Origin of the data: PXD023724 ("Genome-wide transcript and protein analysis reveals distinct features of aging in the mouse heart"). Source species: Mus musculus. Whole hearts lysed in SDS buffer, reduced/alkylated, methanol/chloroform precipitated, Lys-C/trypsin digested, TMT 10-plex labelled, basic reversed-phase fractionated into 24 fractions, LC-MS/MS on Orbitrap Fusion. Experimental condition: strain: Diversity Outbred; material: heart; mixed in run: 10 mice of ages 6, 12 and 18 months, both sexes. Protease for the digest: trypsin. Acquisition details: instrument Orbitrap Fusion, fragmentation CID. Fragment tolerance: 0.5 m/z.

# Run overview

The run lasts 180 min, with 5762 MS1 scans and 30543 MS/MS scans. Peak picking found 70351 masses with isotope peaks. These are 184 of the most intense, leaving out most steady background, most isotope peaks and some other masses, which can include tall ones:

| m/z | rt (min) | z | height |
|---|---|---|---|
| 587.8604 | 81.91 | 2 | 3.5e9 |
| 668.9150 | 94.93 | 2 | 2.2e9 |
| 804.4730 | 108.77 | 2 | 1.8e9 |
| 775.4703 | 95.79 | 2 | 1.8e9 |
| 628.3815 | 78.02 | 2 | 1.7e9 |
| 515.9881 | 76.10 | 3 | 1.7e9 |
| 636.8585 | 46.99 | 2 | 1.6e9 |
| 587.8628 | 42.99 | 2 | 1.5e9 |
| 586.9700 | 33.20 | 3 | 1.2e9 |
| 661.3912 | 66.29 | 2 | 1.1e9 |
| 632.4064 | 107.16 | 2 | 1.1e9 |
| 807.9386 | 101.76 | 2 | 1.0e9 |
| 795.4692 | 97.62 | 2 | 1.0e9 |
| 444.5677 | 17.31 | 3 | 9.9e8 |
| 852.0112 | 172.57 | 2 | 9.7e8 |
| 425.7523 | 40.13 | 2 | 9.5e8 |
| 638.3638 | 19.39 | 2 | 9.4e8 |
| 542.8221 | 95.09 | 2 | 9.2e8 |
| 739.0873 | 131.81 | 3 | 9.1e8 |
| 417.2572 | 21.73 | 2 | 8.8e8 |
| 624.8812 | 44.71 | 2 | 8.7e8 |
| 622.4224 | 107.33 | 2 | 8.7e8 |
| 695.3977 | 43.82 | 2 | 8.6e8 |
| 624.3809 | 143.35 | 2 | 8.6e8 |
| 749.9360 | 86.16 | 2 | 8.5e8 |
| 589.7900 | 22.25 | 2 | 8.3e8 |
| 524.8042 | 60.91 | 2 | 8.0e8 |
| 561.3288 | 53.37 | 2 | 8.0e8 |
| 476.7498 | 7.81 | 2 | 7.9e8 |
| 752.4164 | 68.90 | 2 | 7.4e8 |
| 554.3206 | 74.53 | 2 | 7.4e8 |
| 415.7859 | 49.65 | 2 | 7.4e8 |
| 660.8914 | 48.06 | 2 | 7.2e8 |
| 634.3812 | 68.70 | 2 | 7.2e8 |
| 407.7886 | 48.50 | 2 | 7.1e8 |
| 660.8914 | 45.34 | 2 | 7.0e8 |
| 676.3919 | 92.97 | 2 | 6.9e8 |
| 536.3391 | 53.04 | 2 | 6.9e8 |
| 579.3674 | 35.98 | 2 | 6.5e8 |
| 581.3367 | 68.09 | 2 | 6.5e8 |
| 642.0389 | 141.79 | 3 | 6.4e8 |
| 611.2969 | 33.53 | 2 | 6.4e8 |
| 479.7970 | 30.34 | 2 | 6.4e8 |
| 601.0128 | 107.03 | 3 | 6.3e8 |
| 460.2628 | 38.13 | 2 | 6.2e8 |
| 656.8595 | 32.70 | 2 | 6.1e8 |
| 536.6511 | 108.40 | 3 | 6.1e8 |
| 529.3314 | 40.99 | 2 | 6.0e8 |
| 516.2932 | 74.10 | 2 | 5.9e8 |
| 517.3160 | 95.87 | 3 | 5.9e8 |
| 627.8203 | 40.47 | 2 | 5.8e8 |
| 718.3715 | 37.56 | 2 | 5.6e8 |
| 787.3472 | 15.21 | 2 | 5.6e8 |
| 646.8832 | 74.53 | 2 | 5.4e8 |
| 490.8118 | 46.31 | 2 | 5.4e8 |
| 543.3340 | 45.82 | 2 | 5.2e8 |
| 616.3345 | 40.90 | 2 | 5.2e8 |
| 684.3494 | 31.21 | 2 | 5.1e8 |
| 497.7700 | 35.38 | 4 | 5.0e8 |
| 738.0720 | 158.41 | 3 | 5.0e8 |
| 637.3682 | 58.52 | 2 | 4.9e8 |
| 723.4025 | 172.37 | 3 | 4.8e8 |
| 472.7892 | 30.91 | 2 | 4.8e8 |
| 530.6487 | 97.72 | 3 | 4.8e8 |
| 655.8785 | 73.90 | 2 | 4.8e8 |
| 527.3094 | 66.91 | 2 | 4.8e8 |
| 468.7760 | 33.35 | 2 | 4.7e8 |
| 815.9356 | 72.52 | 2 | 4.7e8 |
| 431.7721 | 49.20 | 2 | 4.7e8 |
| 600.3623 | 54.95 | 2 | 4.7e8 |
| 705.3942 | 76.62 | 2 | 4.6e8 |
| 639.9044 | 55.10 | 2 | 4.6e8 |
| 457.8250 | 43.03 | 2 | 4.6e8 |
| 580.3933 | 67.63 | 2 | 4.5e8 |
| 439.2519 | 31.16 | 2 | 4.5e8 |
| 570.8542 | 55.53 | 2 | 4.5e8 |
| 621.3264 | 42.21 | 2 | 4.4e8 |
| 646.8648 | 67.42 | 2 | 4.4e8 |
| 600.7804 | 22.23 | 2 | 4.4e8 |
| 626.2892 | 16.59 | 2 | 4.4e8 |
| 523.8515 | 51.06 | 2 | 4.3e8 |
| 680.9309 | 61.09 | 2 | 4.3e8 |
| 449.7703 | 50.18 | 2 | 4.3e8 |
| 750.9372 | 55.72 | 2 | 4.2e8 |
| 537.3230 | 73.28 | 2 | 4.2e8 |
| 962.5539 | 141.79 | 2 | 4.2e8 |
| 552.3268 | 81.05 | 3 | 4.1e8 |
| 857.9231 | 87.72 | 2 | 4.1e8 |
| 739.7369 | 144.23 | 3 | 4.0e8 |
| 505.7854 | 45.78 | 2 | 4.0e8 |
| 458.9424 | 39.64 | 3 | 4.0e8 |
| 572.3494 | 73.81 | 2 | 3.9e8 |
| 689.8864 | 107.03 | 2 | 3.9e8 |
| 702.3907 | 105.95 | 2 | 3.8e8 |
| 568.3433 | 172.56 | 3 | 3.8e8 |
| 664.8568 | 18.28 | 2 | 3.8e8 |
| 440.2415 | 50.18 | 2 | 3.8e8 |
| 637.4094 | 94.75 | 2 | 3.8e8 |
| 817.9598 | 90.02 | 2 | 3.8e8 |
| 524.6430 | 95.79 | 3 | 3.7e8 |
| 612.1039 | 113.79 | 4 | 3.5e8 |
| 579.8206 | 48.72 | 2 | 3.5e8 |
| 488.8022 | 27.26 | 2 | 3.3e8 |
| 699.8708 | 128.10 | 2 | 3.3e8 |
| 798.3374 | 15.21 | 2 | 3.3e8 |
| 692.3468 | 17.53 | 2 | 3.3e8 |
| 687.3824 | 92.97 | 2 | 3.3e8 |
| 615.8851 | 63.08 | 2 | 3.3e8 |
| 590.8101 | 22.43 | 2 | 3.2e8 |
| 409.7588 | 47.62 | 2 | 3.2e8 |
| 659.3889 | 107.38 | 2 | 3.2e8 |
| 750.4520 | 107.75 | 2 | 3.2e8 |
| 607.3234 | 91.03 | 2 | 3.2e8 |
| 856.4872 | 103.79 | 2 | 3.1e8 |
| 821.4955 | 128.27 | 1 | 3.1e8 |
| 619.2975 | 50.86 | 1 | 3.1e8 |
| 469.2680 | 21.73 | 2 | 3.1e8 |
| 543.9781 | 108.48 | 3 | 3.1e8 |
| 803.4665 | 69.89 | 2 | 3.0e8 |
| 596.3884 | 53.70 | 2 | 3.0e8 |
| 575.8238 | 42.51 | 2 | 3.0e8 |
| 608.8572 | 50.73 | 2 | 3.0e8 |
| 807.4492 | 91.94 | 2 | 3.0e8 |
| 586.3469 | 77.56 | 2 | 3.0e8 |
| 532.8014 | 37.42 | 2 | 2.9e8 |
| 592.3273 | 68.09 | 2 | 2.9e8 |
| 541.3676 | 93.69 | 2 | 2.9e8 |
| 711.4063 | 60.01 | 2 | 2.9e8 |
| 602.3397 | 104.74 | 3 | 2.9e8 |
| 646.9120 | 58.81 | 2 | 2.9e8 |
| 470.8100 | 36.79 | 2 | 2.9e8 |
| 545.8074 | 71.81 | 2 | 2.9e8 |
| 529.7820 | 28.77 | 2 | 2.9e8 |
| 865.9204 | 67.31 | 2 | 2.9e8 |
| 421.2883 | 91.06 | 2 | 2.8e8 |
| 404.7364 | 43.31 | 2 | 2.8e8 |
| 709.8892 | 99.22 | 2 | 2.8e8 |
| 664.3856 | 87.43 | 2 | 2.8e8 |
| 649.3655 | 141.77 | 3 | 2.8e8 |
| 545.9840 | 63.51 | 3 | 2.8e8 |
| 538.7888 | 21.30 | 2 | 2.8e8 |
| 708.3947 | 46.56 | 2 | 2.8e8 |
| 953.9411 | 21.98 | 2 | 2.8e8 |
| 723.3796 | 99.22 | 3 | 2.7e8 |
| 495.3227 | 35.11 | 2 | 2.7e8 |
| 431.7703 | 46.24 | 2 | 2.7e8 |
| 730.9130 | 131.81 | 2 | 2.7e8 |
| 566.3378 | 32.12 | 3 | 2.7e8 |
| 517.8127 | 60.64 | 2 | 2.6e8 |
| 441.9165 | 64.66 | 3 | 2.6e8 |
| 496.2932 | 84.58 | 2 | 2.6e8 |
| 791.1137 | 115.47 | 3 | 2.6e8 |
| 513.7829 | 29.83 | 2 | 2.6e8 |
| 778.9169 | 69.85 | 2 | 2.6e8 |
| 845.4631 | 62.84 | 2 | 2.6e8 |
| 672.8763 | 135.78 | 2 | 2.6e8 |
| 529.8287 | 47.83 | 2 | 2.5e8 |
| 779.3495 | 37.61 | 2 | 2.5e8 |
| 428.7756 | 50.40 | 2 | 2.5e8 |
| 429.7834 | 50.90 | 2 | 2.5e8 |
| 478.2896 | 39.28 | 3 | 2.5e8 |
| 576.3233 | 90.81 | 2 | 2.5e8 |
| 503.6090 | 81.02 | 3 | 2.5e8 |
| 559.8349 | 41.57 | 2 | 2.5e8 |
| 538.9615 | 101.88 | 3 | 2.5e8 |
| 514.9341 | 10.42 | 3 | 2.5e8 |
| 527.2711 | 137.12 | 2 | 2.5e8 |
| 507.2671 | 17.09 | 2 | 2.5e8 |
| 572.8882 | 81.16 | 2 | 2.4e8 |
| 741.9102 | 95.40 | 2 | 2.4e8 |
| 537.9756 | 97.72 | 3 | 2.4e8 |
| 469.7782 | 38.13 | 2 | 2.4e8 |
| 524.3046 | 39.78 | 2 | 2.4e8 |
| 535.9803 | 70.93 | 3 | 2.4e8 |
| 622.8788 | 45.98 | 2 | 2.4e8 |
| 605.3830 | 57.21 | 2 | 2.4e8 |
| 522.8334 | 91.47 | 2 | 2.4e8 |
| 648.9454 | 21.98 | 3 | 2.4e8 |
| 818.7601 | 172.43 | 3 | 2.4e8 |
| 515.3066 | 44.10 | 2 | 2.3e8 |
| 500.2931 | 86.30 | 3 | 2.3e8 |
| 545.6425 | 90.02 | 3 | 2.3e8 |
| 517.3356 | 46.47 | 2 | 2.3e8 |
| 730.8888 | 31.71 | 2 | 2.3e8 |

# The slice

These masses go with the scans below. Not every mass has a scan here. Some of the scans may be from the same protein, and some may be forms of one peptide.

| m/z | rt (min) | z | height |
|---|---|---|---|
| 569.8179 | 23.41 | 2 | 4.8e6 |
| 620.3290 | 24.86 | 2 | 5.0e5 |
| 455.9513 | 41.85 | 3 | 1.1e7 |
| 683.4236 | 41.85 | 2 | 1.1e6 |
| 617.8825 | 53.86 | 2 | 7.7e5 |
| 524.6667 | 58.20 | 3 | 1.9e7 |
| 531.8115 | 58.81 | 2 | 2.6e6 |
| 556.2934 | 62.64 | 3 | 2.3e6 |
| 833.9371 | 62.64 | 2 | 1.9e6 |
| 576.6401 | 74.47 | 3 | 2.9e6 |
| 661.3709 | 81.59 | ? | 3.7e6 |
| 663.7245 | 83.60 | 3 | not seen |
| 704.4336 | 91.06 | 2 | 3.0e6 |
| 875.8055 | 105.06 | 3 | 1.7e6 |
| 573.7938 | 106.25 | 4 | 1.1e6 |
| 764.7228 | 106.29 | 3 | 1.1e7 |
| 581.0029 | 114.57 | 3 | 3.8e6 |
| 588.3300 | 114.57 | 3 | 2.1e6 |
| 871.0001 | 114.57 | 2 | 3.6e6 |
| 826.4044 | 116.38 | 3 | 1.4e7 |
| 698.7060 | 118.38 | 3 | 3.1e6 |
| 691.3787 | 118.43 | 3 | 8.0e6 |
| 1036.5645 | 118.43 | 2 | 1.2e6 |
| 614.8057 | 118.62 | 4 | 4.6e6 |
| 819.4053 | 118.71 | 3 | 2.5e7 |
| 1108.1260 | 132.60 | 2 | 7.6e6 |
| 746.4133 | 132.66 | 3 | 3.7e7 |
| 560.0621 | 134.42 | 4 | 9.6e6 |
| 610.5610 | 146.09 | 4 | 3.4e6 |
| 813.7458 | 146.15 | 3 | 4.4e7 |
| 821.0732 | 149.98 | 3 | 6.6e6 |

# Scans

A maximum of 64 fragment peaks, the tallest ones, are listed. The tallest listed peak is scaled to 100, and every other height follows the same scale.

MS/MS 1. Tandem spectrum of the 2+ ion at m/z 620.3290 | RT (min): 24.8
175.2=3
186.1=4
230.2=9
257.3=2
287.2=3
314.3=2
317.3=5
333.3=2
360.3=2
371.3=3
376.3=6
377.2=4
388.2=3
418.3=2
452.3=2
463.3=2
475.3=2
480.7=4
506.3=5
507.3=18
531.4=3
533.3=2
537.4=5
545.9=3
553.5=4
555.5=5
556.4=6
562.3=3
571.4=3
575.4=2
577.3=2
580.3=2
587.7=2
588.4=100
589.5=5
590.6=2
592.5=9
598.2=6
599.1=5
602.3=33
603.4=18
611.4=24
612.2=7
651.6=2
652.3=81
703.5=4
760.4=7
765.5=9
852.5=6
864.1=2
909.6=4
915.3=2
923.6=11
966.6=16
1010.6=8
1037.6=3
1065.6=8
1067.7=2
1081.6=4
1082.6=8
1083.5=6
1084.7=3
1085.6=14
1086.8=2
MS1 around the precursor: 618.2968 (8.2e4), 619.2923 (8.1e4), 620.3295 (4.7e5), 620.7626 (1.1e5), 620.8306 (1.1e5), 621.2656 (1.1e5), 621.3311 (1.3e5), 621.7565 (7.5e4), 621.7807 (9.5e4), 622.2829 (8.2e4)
Interpretation: (tmt)-SYGDISGGVR
Confidence in the match: 99%
Not ruled out: none
Protein: Actin-binding LIM protein 1 (Ablim1, Q8K4G5)
Identified fragments: 175.2 = y1+, 388.2 = y4+, 475.3 = y5+, 588.4 = y6+, 703.5 = y7+, 923.6 = y9+, 317.3 = b1+, 537.4 = b3+, 652.3 = b4+, 765.5 = b5+, 852.5 = b6+, 909.6 = b7+, 966.6 = b8+, 1065.6 = b9+, 257.3 = y2-NH3+, 314.3 = y3-NH3+, 371.3 = y4-NH3+, 571.4 = y6-NH3+, 463.3 = b2-NH3+, 452.3 = a2+, 1037.6 = a9+, 611.4 = prec-H2O++, 589.5 = y6+ isotope

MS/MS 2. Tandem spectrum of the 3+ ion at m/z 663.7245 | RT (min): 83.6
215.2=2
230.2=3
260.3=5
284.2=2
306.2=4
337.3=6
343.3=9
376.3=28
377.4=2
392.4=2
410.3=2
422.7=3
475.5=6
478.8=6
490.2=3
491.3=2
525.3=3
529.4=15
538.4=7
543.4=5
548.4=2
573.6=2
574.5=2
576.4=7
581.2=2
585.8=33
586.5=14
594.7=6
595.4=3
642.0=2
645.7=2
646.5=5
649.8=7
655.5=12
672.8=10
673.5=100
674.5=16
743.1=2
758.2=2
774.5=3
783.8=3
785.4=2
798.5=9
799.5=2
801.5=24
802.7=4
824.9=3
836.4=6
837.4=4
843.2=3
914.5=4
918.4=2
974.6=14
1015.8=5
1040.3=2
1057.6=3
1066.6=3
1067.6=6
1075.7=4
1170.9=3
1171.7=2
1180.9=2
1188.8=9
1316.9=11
Interpretation: (tmt)-DTTVQSLTLQPTVK(tmt)
Confidence in the match: 99%
Not ruled out: none
Protein: von Willebrand factor A domain-containing protein 8 (Vwa8, Q8CC88)
Identified fragments: 376.3 = y1+, 475.5 = y2+, 576.4 = y3+, 673.5 = y4+, 801.5 = y5+, 914.5 = y6+, 1015.8 = y7+, 672.8 = y10++, 646.5 = b4+, 774.5 = b5+, 974.6 = b7+, 1075.7 = b8+, 538.4 = b8++, 1188.8 = b9+, 1316.9 = b10+, 758.2 = b12++, 655.5 = y4-H2O+, 585.8 = b9-H2O++, 798.5 = b13-H2O++, 529.4 = b3-H2O+ or b8-H2O++, 377.4 = y1+ isotope, 674.5 = y4+ isotope, 802.7 = y5+ isotope

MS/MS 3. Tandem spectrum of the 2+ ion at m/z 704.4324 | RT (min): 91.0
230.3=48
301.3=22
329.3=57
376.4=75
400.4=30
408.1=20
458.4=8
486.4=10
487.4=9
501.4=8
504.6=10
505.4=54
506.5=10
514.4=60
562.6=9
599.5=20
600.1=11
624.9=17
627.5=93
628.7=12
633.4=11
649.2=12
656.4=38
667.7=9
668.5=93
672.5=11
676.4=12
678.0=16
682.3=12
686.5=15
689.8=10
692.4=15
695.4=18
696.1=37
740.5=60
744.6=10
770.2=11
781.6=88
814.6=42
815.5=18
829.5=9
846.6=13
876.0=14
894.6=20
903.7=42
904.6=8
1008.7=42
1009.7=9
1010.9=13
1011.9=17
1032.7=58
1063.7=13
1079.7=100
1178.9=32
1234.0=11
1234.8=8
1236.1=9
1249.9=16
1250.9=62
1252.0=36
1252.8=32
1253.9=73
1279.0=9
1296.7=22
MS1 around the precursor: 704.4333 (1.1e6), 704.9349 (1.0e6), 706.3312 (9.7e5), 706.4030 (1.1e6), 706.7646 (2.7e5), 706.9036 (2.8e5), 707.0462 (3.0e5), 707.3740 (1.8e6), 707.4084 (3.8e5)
Interpretation: (tmt)-VANLLYEK(tmt)
Confidence in the match: 99%
Not ruled out: none
Protein: Proteasome subunit beta type-3 (Psmb3, Q9R1P1)
Identified fragments: 376.4 = y1+, 505.4 = y2+, 668.5 = y3+, 781.6 = y4+, 894.6 = y5+, 1008.7 = y6+, 1079.7 = y7+, 329.3 = b1+, 400.4 = b2+, 514.4 = b3+, 627.5 = b4+, 740.5 = b5+, 903.7 = b6+, 1032.7 = b7+, 301.3 = a1+, 486.4 = a3+, 599.5 = a4+, 695.4 = prec-H2O++, 506.5 = y2+ isotope, 628.7 = b4+ isotope, 904.6 = b6+ isotope, 1009.7 = y6+ isotope

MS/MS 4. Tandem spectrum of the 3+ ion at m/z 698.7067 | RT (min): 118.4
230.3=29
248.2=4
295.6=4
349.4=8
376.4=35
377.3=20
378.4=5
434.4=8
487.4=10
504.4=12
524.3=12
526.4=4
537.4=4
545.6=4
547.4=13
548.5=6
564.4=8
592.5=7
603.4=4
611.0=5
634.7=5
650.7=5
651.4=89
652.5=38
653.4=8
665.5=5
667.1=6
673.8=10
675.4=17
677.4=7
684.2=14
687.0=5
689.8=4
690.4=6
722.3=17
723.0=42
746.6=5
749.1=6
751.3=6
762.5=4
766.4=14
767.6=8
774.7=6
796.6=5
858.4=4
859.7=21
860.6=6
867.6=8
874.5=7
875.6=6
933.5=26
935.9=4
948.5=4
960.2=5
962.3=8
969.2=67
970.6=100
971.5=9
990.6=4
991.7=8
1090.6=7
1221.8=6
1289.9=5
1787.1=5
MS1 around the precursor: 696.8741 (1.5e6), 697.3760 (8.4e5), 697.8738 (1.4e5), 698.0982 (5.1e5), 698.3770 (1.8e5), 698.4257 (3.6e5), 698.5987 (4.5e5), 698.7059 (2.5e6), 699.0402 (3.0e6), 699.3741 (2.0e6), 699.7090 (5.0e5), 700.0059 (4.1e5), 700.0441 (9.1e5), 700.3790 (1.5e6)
Interpretation: none found

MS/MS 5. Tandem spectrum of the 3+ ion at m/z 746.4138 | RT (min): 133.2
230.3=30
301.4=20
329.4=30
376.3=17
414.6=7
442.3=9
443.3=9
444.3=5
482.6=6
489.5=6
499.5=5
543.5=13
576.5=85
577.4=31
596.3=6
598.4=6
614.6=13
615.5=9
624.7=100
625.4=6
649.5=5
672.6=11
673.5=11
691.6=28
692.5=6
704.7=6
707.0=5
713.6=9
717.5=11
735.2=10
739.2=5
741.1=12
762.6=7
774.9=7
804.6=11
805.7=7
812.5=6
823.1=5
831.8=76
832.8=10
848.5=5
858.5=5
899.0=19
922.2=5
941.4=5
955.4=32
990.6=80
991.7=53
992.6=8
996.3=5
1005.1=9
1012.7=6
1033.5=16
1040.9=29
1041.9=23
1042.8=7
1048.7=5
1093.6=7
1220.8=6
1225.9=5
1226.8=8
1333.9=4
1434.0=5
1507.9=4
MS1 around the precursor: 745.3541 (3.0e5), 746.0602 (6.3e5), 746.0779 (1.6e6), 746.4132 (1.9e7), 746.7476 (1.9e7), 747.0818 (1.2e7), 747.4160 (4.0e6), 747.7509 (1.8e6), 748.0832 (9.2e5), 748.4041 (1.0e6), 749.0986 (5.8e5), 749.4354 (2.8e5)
Interpretation: unassigned

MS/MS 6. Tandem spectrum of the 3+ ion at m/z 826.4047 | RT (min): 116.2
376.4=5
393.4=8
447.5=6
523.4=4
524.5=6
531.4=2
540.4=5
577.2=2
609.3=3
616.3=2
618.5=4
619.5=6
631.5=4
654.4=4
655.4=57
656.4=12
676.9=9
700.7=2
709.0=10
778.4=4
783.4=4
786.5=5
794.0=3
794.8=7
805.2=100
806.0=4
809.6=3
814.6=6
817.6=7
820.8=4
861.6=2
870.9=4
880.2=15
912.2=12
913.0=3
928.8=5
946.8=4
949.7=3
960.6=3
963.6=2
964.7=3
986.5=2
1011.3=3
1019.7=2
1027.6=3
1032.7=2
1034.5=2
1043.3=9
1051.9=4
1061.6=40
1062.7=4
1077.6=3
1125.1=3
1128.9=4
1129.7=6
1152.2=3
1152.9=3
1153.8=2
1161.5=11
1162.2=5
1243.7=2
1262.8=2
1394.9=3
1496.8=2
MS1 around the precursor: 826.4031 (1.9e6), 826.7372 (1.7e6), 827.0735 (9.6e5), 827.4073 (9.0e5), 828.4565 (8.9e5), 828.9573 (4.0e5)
Interpretation: no peptide assigned

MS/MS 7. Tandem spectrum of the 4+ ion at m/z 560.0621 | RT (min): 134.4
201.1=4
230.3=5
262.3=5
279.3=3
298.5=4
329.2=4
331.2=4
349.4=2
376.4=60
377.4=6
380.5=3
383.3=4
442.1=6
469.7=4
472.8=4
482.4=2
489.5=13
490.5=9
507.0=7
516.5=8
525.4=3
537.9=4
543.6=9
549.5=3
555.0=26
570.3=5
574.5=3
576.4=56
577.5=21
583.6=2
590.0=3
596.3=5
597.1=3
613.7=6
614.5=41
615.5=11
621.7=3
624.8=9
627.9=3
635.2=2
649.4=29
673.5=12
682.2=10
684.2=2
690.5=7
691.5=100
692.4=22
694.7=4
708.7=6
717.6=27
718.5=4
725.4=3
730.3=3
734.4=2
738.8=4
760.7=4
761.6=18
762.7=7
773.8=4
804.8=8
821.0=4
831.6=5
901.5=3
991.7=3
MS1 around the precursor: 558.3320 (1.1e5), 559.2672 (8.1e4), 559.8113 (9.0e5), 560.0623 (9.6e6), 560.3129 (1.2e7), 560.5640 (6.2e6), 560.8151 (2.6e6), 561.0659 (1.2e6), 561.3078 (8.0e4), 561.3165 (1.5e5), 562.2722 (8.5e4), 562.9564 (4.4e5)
Interpretation: (tmt)-VITAFNDGLNHLDSLK(tmt) and a sodium ion in place of a proton (+21.982 Da), position not fixed by the fragments
Confidence in the match: 90%
Not ruled out: none
Protein: Hemoglobin subunit beta-1 (Hbb-b1, P02088) (or a close relative)
Identified fragments: 376.4 = y1+, 489.5 = y2+, 576.4 = y3+, 691.5 = y4+, 682.2 = y10++, 329.2 = b1+, 543.6 = b3+, 614.5 = b4+, 761.6 = b5+, 717.6 = b11++, 831.6 = b13++, 673.5 = y4-H2O+ or y10-NH3++, 377.4 = y1+ isotope, 577.5 = y3+ isotope, 615.5 = b4+ isotope, 692.4 = y4+ isotope, 762.7 = b5+ isotope

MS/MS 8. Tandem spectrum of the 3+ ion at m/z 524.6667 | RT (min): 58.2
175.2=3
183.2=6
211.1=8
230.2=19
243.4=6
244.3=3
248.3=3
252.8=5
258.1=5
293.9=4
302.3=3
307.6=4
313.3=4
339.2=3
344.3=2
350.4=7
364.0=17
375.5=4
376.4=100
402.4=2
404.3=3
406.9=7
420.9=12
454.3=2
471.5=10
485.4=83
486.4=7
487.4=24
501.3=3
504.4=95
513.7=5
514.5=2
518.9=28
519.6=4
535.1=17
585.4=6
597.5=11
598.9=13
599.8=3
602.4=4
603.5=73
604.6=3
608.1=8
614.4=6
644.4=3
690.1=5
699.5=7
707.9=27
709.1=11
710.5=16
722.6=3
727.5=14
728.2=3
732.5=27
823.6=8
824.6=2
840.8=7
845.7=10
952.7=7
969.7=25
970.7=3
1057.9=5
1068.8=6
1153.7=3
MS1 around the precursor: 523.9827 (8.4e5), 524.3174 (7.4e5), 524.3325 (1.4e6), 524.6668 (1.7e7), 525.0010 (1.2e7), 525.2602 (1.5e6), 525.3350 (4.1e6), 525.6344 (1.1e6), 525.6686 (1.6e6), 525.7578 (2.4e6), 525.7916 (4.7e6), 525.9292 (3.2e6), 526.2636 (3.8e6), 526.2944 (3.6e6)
Interpretation: (tmt)-DRLILINEK(tmt)
Confidence in the match: 99%
Not ruled out: none
Protein: Protein KIBRA (Wwc1, Q5SXA9)
Identified fragments: 376.4 = y1+, 732.5 = y4+, 845.7 = y5+, 501.3 = b2+, 727.5 = b4+, 840.8 = b5+, 420.9 = b5++, 598.9 = b8++, 487.4 = y2-H2O+, 602.4 = y3-NH3+, 597.5 = b3-NH3+, 710.5 = b4-NH3+, 518.9 = prec-H2O+++

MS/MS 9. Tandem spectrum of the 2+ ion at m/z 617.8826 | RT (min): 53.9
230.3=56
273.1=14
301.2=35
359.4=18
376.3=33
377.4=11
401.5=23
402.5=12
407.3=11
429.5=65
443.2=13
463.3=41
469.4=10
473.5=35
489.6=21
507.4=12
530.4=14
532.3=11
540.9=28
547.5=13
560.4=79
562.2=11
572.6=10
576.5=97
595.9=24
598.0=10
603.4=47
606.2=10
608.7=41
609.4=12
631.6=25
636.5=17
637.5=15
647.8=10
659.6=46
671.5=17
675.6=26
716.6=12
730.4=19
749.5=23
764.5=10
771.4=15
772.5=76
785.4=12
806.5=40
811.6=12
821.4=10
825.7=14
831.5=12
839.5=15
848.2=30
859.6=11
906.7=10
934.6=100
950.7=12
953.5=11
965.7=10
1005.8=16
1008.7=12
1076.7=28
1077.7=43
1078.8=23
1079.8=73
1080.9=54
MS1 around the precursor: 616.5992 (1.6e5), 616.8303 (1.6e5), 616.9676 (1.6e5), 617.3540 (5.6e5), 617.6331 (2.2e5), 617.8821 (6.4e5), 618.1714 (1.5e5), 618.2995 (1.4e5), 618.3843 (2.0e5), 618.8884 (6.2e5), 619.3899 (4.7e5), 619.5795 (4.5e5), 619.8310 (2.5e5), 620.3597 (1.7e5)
Interpretation: (tmt)-AQMVLSK(tmt)
Confidence in the match: 99%
Not ruled out: none
Protein: Protein scribble homolog (Scrib, Q80U72)
Identified fragments: 376.3 = y1+, 463.3 = y2+, 576.5 = y3+, 675.6 = y4+, 806.5 = y5+, 934.6 = y6+, 301.2 = b1+, 429.5 = b2+, 560.4 = b3+, 659.6 = b4+, 772.5 = b5+, 859.6 = b6+, 273.1 = a1+, 401.5 = a2+, 532.3 = a3+, 608.7 = prec-H2O++, 377.4 = y1+ isotope

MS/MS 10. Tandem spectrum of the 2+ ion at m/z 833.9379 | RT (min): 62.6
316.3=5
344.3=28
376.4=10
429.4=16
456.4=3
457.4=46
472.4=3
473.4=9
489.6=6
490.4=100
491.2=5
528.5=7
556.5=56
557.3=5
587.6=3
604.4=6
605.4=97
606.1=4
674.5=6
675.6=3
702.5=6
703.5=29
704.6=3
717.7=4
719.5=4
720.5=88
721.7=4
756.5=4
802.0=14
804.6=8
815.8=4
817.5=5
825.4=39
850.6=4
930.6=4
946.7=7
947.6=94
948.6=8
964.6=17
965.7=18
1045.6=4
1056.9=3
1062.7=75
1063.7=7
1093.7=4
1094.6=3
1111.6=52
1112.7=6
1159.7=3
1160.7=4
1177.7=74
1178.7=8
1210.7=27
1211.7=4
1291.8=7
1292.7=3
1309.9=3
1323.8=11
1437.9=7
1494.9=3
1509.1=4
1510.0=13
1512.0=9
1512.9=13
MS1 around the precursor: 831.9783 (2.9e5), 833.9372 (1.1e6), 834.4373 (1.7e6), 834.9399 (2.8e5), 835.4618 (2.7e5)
Interpretation: (tmt)-NLVFEDN(deam)DNK(tmt)
Confidence in the match: 99%
Not ruled out: none
Protein: Plakophilin-2 (Pkp2, Q9CQ73)
Identified fragments: 376.4 = y1+, 490.4 = y2+, 605.4 = y3+, 720.5 = y4+, 964.6 = y6+, 1111.6 = y7+, 1210.7 = y8+, 606.1 = y8++, 1323.8 = y9+, 344.3 = b1+, 457.4 = b2+, 556.5 = b3+, 703.5 = b4+, 947.6 = b6+, 1062.7 = b7+, 1177.7 = b8+, 1291.8 = b9+, 472.4 = y2-H2O+, 473.4 = y2-NH3+, 702.5 = y4-H2O+, 817.5 = y5-H2O+, 946.7 = y6-H2O+, 1093.7 = y7-H2O+, 930.6 = b6-NH3+, 1045.6 = b7-NH3+, 1159.7 = b8-H2O+, 1160.7 = b8-NH3+, 316.3 = a1+, 429.4 = a2+, 528.5 = a3+, 804.6 = a5+, 825.4 = prec-H2O++, 557.3 = b3+ isotope, 704.6 = b4+ isotope, 948.6 = b6+ isotope, 1063.7 = b7+ isotope, 1112.7 = y7+ isotope, 1178.7 = b8+ isotope, 1211.7 = y8+ isotope, 1292.7 = b9+ isotope

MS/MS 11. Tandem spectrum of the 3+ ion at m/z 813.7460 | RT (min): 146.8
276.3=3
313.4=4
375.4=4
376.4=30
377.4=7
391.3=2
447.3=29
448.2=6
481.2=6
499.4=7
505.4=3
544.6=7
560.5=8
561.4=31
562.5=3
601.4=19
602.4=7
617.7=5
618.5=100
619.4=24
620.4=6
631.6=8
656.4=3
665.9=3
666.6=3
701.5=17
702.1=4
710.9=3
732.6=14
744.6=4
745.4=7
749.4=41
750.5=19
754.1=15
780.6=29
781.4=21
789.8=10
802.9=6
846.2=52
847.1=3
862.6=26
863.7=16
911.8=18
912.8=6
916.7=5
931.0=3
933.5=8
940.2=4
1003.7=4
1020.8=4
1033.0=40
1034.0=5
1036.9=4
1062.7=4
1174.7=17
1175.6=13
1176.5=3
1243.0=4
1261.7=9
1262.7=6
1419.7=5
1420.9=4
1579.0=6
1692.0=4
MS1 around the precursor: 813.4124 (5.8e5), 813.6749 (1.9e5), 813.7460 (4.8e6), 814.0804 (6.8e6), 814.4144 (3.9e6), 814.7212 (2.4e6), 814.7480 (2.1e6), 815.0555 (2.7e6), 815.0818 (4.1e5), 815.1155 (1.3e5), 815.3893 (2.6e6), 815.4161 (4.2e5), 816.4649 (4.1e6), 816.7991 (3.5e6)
Interpretation: (tmt)-YFDSFGDLSSASAIMGNAK(tmt)
Confidence in the match: 99%
Not ruled out: none
Protein: Hemoglobin subunit beta-1 (Hbb-b1, P02088) (or a close relative)
Identified fragments: 376.4 = y1+, 447.3 = y2+, 561.4 = y3+, 618.5 = y4+, 749.4 = y5+, 375.4 = y5++, 862.6 = y6+, 933.5 = y7+, 1174.7 = b8+, 1261.7 = b9+, 631.6 = b9++, 1419.7 = b11+, 754.1 = b12++, 789.8 = b13++, 846.2 = b14++, 911.8 = b15++, 940.2 = b16++, 601.4 = y4-NH3+, 665.9 = b10-H2O++, 701.5 = b11-H2O++, 780.6 = b13-H2O++, 377.4 = y1+ isotope, 448.2 = y2+ isotope, 562.5 = y3+ isotope, 602.4 = y4-NH3+ isotope, 619.4 = y4+ isotope, 750.5 = y5+ isotope, 863.7 = y6+ isotope, 1175.6 = b8+ isotope, 1262.7 = b9+ isotope, 1420.9 = b11+ isotope

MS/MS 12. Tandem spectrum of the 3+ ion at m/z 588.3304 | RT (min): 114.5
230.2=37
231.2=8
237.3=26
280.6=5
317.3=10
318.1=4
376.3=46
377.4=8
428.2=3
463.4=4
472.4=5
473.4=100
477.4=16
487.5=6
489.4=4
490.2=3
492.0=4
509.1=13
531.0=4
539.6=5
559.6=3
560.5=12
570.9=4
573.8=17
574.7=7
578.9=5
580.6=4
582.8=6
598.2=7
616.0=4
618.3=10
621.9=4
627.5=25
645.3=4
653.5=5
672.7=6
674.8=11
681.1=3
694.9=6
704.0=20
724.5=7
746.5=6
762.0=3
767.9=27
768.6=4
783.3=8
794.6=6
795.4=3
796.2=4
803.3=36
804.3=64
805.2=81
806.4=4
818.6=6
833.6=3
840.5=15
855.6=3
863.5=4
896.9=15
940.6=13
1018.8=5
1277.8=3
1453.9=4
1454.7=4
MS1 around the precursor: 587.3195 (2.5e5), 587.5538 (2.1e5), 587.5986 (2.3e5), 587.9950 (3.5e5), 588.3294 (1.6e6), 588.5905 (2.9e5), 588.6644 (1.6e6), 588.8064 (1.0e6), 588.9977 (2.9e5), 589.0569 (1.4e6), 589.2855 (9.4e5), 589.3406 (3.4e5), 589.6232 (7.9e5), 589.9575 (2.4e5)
Interpretation: (tmt)-SVAMQYLELTK(tmt), carrying a sodium ion in place of a proton (+21.982 Da) at an undetermined site
Confidence in the match: 85%
Not ruled out: (tmt)-RSSPYHSELTK(tmt) (5%)
More than one sequence is compatible with the scan.
Protein: von Willebrand factor A domain-containing protein 8 (Vwa8, Q8CC88)
Identified fragments, taking the likeliest candidate: 376.3 = y1+, 477.4 = y2+, 509.1 = y6++, 674.8 = y9++, 317.3 = b1+, 487.5 = b3+, 618.3 = b4+, 746.5 = b5+, 377.4 = y1+ isotope

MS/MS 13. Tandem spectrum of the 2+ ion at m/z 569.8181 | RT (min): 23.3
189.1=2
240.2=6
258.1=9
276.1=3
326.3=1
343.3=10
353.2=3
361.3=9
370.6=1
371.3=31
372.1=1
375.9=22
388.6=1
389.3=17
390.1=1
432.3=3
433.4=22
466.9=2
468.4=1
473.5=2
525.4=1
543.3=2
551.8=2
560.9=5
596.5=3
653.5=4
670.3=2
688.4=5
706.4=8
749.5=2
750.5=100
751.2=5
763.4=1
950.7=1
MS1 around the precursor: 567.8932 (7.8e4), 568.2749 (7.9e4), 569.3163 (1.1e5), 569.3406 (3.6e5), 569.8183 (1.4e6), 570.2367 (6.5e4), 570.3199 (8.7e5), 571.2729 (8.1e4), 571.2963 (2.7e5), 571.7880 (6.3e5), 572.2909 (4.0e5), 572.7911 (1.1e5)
Interpretation: TSSLPGYGK(tmt)
Confidence in the match: 99%
Not ruled out: none
Protein: Actin-binding LIM protein 1 (Ablim1, Q8K4G5)
Identified fragments: 433.4 = y2+, 596.5 = y3+, 653.5 = y4+, 750.5 = y5+, 375.9 = y5++, 432.3 = y6++, 189.1 = b2+, 276.1 = b3+, 389.3 = b4+, 543.3 = b6+, 706.4 = b7+, 763.4 = b8+, 258.1 = b3-H2O+, 371.3 = b4-H2O+, 525.4 = b6-H2O+, 688.4 = b7-H2O+, 361.3 = a4+, 560.9 = prec-H2O++, 372.1 = b4-H2O+ isotope, 390.1 = b4+ isotope

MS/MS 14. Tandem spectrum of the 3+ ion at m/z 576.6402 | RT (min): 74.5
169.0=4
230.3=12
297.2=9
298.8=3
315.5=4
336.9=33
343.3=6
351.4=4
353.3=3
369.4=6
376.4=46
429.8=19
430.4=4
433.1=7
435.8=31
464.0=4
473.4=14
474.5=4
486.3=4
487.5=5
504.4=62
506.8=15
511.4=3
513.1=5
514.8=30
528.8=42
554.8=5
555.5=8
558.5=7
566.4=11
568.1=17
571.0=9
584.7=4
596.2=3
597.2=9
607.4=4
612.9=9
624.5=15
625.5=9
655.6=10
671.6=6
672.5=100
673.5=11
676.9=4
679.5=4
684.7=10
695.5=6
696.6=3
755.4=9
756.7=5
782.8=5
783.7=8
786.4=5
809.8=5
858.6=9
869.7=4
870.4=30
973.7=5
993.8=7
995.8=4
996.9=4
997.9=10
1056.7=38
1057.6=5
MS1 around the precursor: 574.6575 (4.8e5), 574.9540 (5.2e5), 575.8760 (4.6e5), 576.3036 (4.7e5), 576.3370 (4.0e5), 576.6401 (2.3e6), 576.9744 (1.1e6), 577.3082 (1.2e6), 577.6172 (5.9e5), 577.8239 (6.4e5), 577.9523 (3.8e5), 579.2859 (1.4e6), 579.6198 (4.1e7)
Interpretation: (tmt)-WAHMDWPAQK(tmt)
Confidence in the match: 99%
Not ruled out: none
Protein: Perilipin-5 (Plin5, Q8BVZ1)
Identified fragments: 376.4 = y1+, 504.4 = y2+, 672.5 = y4+, 336.9 = y4++, 858.6 = y5+, 429.8 = y5++, 973.7 = y6+, 624.5 = b3+, 755.4 = b4+, 870.4 = b5+, 435.8 = b5++, 1056.7 = b6+, 528.8 = b6++, 676.9 = b9++, 655.6 = y4-NH3+, 571.0 = prec-H2O+++, 673.5 = y4+ isotope, 1057.6 = b6+ isotope

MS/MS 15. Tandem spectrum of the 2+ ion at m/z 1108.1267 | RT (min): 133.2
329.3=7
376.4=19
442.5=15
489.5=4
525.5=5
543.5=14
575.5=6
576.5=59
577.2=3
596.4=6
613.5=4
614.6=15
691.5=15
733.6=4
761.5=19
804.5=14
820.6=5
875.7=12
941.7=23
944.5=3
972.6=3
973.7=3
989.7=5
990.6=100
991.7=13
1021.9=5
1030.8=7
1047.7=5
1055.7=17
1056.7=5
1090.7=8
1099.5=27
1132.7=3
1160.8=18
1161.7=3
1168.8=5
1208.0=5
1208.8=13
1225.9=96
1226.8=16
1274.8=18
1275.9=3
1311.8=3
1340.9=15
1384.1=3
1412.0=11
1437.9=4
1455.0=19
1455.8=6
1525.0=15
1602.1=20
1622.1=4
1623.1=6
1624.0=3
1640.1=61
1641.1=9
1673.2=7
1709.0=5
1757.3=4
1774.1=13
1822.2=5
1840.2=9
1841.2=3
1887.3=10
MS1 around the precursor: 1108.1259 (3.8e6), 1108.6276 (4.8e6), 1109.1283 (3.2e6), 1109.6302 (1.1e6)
Relative to scan 7, this peptide measures about 21.98 Da lighter. Shared peaks include scan 7's b1+, b3+, b4+, b5+, y1+, y2+, y3+ and y4+. Shifted by that mass, divided by the ion's charge: that scan's b13++ to 820.6.
Interpretation: (tmt)-VITAFNDGLNHLDSLK(tmt)
Confidence in the match: 99%
Not ruled out: none
Protein: Hemoglobin subunit beta-1 (Hbb-b1, P02088) (or a close relative)
Identified fragments: 376.4 = y1+, 489.5 = y2+, 576.5 = y3+, 691.5 = y4+, 804.5 = y5+, 941.7 = y6+, 1055.7 = y7+, 1168.8 = y8+, 1225.9 = y9+, 613.5 = y9++, 1340.9 = y10+, 1455.0 = y11+, 1602.1 = y12+, 1673.2 = y13+, 1774.1 = y14+, 1887.3 = y15+, 329.3 = b1+, 442.5 = b2+, 543.5 = b3+, 614.6 = b4+, 761.5 = b5+, 875.7 = b6+, 990.6 = b7+, 1047.7 = b8+, 1160.8 = b9+, 1274.8 = b10+, 1412.0 = b11+, 1525.0 = b12+, 1640.1 = b13+, 820.6 = b13++, 1840.2 = b15+, 1208.0 = y9-H2O+, 1208.8 = y9-NH3+, 1437.9 = y11-NH3+, 525.5 = b3-H2O+, 596.4 = b4-H2O+, 972.6 = b7-H2O+, 1622.1 = b13-H2O+, 1623.1 = b13-NH3+, 1709.0 = b14-H2O+, 1822.2 = b15-H2O+, 733.6 = a5+, 1132.7 = a9+, 1099.5 = prec-H2O++, 991.7 = b7+ isotope, 1056.7 = y7+ isotope, 1161.7 = b9+ isotope, 1226.8 = y9+ isotope, 1275.9 = b10+ isotope, 1455.8 = y11+ isotope, 1624.0 = b13-NH3+ isotope, 1641.1 = b13+ isotope, 1841.2 = b15+ isotope

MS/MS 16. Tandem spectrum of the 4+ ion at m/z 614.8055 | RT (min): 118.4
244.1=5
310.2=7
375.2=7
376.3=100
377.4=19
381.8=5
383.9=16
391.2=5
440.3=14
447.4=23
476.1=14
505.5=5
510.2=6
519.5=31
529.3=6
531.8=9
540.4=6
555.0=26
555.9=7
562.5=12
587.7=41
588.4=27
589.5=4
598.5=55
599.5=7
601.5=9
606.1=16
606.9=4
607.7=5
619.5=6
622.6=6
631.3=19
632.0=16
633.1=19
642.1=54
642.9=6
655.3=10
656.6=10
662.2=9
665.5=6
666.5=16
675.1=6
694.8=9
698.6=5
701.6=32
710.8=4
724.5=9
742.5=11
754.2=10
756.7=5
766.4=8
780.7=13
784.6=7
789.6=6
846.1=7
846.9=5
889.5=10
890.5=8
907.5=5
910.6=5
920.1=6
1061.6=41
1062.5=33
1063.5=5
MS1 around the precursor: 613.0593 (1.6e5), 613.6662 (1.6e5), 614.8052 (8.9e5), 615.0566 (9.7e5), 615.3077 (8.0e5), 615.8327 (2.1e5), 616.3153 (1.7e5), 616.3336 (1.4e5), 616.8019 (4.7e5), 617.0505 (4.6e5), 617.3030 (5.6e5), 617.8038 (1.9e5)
Against scan 11, the neutral mass is about 16.98 Da heavier. Recurring here: scan 11's b9++, b12++, b13++, b14++, y1+ and y2+. Shifted by that mass, divided by the ion's charge: that scan's y5+ to 766.4, y5++ to 383.9.
Interpretation: (tmt)-YFDSFGDLSSASAIM(ox)GN(deam)AK(tmt)
Confidence in the match: 98%
Not ruled out: none
Protein: Hemoglobin subunit beta-1 (Hbb-b1, P02088) (or a close relative)
Identified fragments: 376.3 = y1+, 447.4 = y2+, 562.5 = y3+, 619.5 = y4+, 766.4 = y5+, 383.9 = y5++, 440.3 = y6++, 519.5 = y8++, 555.0 = y9++, 598.5 = y10++, 642.1 = y11++, 698.6 = y12++, 784.6 = y14++, 540.4 = b2+, 655.3 = b3+, 742.5 = b4+, 889.5 = b5+, 1061.6 = b7+, 631.3 = b9++, 754.2 = b12++, 789.6 = b13++, 846.1 = b14++, 633.1 = y11-H2O++, 701.6 = b11-H2O++, 910.6 = b15-H2O++, 377.4 = y1+ isotope, 1062.5 = b7+ isotope

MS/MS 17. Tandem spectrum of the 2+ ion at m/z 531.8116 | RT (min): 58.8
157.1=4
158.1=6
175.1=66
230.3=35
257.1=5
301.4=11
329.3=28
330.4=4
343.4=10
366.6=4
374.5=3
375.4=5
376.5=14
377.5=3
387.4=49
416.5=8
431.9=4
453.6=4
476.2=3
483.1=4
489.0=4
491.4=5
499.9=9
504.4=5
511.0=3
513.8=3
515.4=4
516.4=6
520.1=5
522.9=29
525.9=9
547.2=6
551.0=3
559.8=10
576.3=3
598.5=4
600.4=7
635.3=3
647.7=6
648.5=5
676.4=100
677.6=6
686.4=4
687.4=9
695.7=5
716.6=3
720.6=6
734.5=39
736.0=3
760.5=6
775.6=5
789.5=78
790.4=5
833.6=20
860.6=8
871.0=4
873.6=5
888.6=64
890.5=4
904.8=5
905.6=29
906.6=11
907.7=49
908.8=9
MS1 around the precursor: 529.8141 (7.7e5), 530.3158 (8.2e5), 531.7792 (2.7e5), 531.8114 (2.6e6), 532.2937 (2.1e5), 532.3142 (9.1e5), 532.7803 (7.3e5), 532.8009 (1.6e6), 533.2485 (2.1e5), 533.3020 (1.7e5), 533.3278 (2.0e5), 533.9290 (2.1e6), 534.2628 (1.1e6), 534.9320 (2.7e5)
Interpretation: (tmt)-VSMELVR
Confidence in the match: 99%
Not ruled out: none
Protein: Alpha-1B-glycoprotein (A1bg, Q19LI2)
Identified fragments: 175.1 = y1+, 387.4 = y3+, 516.4 = y4+, 734.5 = y6+, 329.3 = b1+, 676.4 = b4+, 789.5 = b5+, 888.6 = b6+, 157.1 = y1-H2O+, 158.1 = y1-NH3+, 301.4 = a1+, 860.6 = a6+, 522.9 = prec-H2O++, 677.6 = b4+ isotope, 790.4 = b5+ isotope

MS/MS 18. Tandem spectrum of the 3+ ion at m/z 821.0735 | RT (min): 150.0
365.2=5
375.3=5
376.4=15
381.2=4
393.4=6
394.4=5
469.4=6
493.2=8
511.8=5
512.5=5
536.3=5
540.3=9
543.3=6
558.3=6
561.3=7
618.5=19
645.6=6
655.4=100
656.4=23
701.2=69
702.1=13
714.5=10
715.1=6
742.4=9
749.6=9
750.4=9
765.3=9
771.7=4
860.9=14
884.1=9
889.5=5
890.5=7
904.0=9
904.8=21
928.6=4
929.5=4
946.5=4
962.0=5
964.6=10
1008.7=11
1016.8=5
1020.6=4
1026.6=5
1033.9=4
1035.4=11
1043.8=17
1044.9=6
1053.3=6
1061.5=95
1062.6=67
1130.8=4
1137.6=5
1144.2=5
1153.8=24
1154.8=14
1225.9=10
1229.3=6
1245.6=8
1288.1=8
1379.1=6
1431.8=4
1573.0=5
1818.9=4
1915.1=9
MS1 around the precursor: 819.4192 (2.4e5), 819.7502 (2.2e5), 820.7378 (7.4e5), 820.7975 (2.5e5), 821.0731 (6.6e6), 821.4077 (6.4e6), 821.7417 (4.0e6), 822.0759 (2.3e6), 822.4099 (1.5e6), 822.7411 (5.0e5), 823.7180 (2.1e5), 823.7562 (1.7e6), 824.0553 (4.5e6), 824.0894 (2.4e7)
Interpretation: unknown

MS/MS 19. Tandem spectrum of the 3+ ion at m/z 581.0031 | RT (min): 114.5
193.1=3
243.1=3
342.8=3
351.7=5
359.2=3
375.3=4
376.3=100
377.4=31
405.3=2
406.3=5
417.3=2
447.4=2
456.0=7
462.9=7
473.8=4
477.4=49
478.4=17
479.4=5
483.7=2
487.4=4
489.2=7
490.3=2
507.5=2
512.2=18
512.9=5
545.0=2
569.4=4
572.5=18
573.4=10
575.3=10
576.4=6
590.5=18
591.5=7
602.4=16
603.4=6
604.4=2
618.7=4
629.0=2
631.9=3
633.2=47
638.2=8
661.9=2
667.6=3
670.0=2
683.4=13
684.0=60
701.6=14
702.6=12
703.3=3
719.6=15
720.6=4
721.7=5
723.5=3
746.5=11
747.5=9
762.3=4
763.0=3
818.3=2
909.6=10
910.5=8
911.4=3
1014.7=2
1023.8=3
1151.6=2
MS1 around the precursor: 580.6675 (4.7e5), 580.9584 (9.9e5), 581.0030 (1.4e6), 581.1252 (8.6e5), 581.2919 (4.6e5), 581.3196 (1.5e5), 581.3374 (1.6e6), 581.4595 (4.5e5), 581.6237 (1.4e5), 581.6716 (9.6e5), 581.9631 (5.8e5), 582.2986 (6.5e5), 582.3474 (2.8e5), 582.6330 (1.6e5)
Compared with scan 12, this peptide measures about 21.98 Da lighter. Recurring here: scan 12's b3+, b5+, y1+ and y2+.
Interpretation: (tmt)-SVAMQYLELTK(tmt)
Confidence in the match: 99%
Not ruled out: none
Protein: von Willebrand factor A domain-containing protein 8 (Vwa8, Q8CC88)
Identified fragments: 376.3 = y1+, 477.4 = y2+, 590.5 = y3+, 719.6 = y4+, 487.4 = b3+, 746.5 = b5+, 909.6 = b6+, 512.2 = b7++, 1151.6 = b8+, 633.2 = b9++, 683.4 = b10++, 572.5 = y3-H2O+, 575.3 = prec-H2O+++, 377.4 = y1+ isotope, 478.4 = y2+ isotope, 591.5 = y3+ isotope, 720.6 = y4+ isotope

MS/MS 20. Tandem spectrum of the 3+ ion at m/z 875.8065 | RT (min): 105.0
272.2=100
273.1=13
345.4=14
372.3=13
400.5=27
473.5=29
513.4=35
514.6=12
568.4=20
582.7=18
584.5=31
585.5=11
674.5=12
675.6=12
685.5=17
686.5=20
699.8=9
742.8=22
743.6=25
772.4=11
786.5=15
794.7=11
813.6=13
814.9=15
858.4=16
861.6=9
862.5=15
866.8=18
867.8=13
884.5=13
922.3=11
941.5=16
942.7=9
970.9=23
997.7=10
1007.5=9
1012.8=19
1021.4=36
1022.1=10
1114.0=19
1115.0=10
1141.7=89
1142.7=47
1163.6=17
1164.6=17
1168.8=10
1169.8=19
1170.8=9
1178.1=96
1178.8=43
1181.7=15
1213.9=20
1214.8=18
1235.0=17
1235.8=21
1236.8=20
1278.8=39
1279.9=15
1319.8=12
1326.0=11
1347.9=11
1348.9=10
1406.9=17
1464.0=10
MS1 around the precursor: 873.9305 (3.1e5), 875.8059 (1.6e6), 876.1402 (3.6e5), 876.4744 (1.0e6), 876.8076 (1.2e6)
Interpretation: no peptide assigned

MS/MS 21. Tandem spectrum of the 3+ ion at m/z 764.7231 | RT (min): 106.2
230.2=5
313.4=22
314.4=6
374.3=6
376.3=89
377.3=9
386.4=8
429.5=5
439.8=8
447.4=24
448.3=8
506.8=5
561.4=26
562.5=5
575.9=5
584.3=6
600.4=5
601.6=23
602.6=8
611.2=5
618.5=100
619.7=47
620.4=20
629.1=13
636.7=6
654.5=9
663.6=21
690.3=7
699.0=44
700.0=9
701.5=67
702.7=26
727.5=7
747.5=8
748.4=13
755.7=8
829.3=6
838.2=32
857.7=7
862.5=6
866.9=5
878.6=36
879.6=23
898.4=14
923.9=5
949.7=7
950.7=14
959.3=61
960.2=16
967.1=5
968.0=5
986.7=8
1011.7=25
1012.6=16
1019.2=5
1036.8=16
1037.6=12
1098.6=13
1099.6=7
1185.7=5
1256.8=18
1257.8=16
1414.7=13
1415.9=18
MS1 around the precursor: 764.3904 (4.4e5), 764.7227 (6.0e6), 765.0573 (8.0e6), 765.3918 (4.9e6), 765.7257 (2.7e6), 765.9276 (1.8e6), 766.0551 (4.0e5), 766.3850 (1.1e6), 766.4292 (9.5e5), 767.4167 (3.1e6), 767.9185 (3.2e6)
Relative to scan 11, the neutral mass is about 147.07 Da lighter. The peaks in common include that scan's y1+, y2+, y3+ and y4+. Shifted by that mass, divided by the ion's charge: scan 11's b15++ to 838.2 (b14++ here).
Interpretation: (tmt)-FDSFGDLSSASAIM(ox)GNAK(tmt)
Confidence in the match: 99%
Not ruled out: none
Protein: Hemoglobin subunit beta-1 (Hbb-b1, P02088) (or a close relative)
Identified fragments: 376.3 = y1+, 447.4 = y2+, 561.4 = y3+, 618.5 = y4+, 878.6 = y6+, 439.8 = y6++, 949.7 = y7+, 1036.8 = y8+, 898.4 = b6+, 1011.7 = b7+, 1098.6 = b8+, 1185.7 = b9+, 1256.8 = b10+, 629.1 = b10++, 1414.7 = b12+, 838.2 = b14++, 959.3 = b17++, 429.5 = y2-H2O+, 600.4 = y4-H2O+, 584.3 = b9-H2O++, 663.6 = b11-H2O++, 699.0 = b12-H2O++, 755.7 = y13++ or b13-H2O++, 448.3 = y2+ isotope, 562.5 = y3+ isotope, 879.6 = y6+ isotope, 1012.6 = b7+ isotope, 1037.6 = y8+ isotope, 1099.6 = b8+ isotope, 1257.8 = b10+ isotope

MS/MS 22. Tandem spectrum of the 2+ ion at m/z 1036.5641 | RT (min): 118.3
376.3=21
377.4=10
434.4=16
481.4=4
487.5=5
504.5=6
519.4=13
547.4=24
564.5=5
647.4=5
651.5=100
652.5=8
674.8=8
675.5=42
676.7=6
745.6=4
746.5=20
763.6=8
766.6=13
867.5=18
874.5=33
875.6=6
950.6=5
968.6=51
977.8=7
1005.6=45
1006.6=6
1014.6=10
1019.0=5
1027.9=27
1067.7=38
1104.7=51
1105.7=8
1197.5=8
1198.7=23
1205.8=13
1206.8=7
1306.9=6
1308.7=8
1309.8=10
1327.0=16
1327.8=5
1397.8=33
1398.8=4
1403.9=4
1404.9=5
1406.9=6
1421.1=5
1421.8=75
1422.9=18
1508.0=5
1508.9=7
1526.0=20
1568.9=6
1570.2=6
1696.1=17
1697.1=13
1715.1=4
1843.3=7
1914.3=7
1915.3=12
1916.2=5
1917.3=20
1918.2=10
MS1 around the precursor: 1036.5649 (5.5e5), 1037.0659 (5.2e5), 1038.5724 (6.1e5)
Interpretation: (tmt)-FGIQAQMVTTDFQK(tmt)
Confidence in the match: 99%
Not ruled out: none
Protein: Proteasome subunit beta type-3 (Psmb3, Q9R1P1)
Identified fragments: 376.3 = y1+, 504.5 = y2+, 651.5 = y3+, 766.6 = y4+, 867.5 = y5+, 968.6 = y6+, 1067.7 = y7+, 1198.7 = y8+, 1397.8 = y10+, 1526.0 = y11+, 763.6 = y11++, 1696.1 = y13+, 434.4 = b2+, 547.4 = b3+, 675.5 = b4+, 746.5 = b5+, 874.5 = b6+, 1005.6 = b7+, 1104.7 = b8+, 1205.8 = b9+, 1306.9 = b10+, 1421.8 = b11+, 1568.9 = b12+, 487.5 = y2-NH3+, 950.6 = y6-H2O+, 1308.7 = y9-H2O+, 1309.8 = y9-NH3+, 1508.0 = y11-H2O+, 1508.9 = y11-NH3+, 1403.9 = b11-H2O+, 1404.9 = b11-NH3+, 519.4 = a3+, 647.4 = a4+, 1027.9 = prec-H2O++, 652.5 = y3+ isotope, 676.7 = b4+ isotope, 875.6 = b6+ isotope, 1006.6 = b7+ isotope, 1105.7 = b8+ isotope, 1206.8 = b9+ isotope, 1398.8 = y10+ isotope, 1422.9 = b11+ isotope, 1697.1 = y13+ isotope

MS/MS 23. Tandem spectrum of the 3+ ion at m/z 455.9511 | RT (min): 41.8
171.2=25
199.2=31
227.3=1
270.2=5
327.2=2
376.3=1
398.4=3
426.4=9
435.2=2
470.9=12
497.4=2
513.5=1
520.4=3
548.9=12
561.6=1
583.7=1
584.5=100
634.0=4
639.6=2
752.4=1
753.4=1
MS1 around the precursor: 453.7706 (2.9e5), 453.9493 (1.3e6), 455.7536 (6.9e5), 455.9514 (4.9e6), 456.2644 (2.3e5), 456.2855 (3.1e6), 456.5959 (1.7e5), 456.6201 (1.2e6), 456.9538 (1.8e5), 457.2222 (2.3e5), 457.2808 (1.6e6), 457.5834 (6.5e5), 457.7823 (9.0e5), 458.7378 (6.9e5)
Interpretation: VVAGVATALAHK(tmt)
Confidence in the match: 99%
Not ruled out: none
Protein: Hemoglobin subunit beta-1 (Hbb-b1, P02088) (or a close relative)
Identified fragments: 376.3 = y1+, 584.5 = y3+, 435.2 = y6++, 470.9 = y7++, 520.4 = y8++, 548.9 = y9++, 634.0 = y11++, 199.2 = b2+, 270.2 = b3+, 327.2 = b4+, 426.4 = b5+, 497.4 = b6+, 171.2 = a2+, 398.4 = a5+

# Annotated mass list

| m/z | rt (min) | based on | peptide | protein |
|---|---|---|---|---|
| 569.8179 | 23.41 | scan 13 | TSSLPGYGK(tmt) | Ablim1 |
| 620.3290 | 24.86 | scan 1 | (tmt)-SYGDISGGVR | Ablim1 |
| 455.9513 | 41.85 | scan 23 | VVAGVATALAHK(tmt) | Hbb-b1 (or a close relative) |
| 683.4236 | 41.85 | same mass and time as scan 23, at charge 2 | VVAGVATALAHK(tmt) | Hbb-b1 (or a close relative) |
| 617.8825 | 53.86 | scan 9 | (tmt)-AQMVLSK(tmt) | Scrib |
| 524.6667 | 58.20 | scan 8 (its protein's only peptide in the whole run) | (tmt)-DRLILINEK(tmt) | Wwc1 (rests on one peptide) |
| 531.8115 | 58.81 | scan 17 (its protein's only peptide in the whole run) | (tmt)-VSMELVR | A1bg (rests on one peptide) |
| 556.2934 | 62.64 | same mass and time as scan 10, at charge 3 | (tmt)-NLVFEDN(deam)DNK(tmt) | Pkp2 |
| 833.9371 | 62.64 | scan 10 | (tmt)-NLVFEDN(deam)DNK(tmt) | Pkp2 |
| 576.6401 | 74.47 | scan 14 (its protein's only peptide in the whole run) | (tmt)-WAHMDWPAQK(tmt) | Plin5 (rests on one peptide) |
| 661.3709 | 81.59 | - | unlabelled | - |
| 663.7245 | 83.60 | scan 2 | (tmt)-DTTVQSLTLQPTVK(tmt) | Vwa8 |
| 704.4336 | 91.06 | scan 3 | (tmt)-VANLLYEK(tmt) | Psmb3 |
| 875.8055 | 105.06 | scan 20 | unlabelled | - |
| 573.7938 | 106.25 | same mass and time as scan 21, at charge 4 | (tmt)-FDSFGDLSSASAIM(ox)GNAK(tmt) | Hbb-b1 (or a close relative) |
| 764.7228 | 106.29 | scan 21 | (tmt)-FDSFGDLSSASAIM(ox)GNAK(tmt) | Hbb-b1 (or a close relative) |
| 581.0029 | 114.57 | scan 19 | (tmt)-SVAMQYLELTK(tmt) | Vwa8 |
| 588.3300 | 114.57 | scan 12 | (tmt)-SVAMQYLELTK(tmt) plus a sodium ion in place of a proton (+21.982 Da), site not determined | Vwa8 |
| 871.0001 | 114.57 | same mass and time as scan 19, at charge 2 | (tmt)-SVAMQYLELTK(tmt) | Vwa8 |
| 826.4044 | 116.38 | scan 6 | unlabelled | - |
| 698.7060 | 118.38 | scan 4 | unlabelled | - |
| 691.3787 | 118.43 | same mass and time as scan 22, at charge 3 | (tmt)-FGIQAQMVTTDFQK(tmt) | Psmb3 |
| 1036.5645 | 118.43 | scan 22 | (tmt)-FGIQAQMVTTDFQK(tmt) | Psmb3 |
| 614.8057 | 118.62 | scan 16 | (tmt)-YFDSFGDLSSASAIM(ox)GN(deam)AK(tmt) | Hbb-b1 (or a close relative) |
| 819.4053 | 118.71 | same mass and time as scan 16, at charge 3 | (tmt)-YFDSFGDLSSASAIM(ox)GN(deam)AK(tmt) | Hbb-b1 (or a close relative) |
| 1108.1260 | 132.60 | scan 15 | (tmt)-VITAFNDGLNHLDSLK(tmt) | Hbb-b1 (or a close relative) |
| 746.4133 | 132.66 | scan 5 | unlabelled | - |
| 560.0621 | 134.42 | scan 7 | (tmt)-VITAFNDGLNHLDSLK(tmt) and a sodium ion in place of a proton (+21.982 Da), position not fixed by the fragments | Hbb-b1 (or a close relative) |
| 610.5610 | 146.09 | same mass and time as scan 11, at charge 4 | (tmt)-YFDSFGDLSSASAIMGNAK(tmt) | Hbb-b1 (or a close relative) |
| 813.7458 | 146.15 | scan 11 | (tmt)-YFDSFGDLSSASAIMGNAK(tmt) | Hbb-b1 (or a close relative) |
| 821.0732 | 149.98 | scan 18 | unlabelled | - |

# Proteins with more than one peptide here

- Scans 1 and 13: 2 peptides of Actin-binding LIM protein 1 (Ablim1, Q8K4G5). These scans cover residues 736-744 and 760-769 of its 861 residues.
- Scans 2, 12 and 19: 2 peptides of von Willebrand factor A domain-containing protein 8 (Vwa8, Q8CC88). These scans cover residues 117-127 and 809-822 of its 1905 residues.
- Scans 3 and 22: 2 peptides of Proteasome subunit beta type-3 (Psmb3, Q9R1P1). These scans cover residues 28-41 and 91-98 of its 205 residues.
- Scans 7, 11, 15, 16, 21 and 23: 4 peptides of Hemoglobin subunit beta-1 (Hbb-b1, P02088). These scans cover residues 42-60, 68-83 and 134-145 of its 147 residues. 1 of the peptides could also come from a close relative.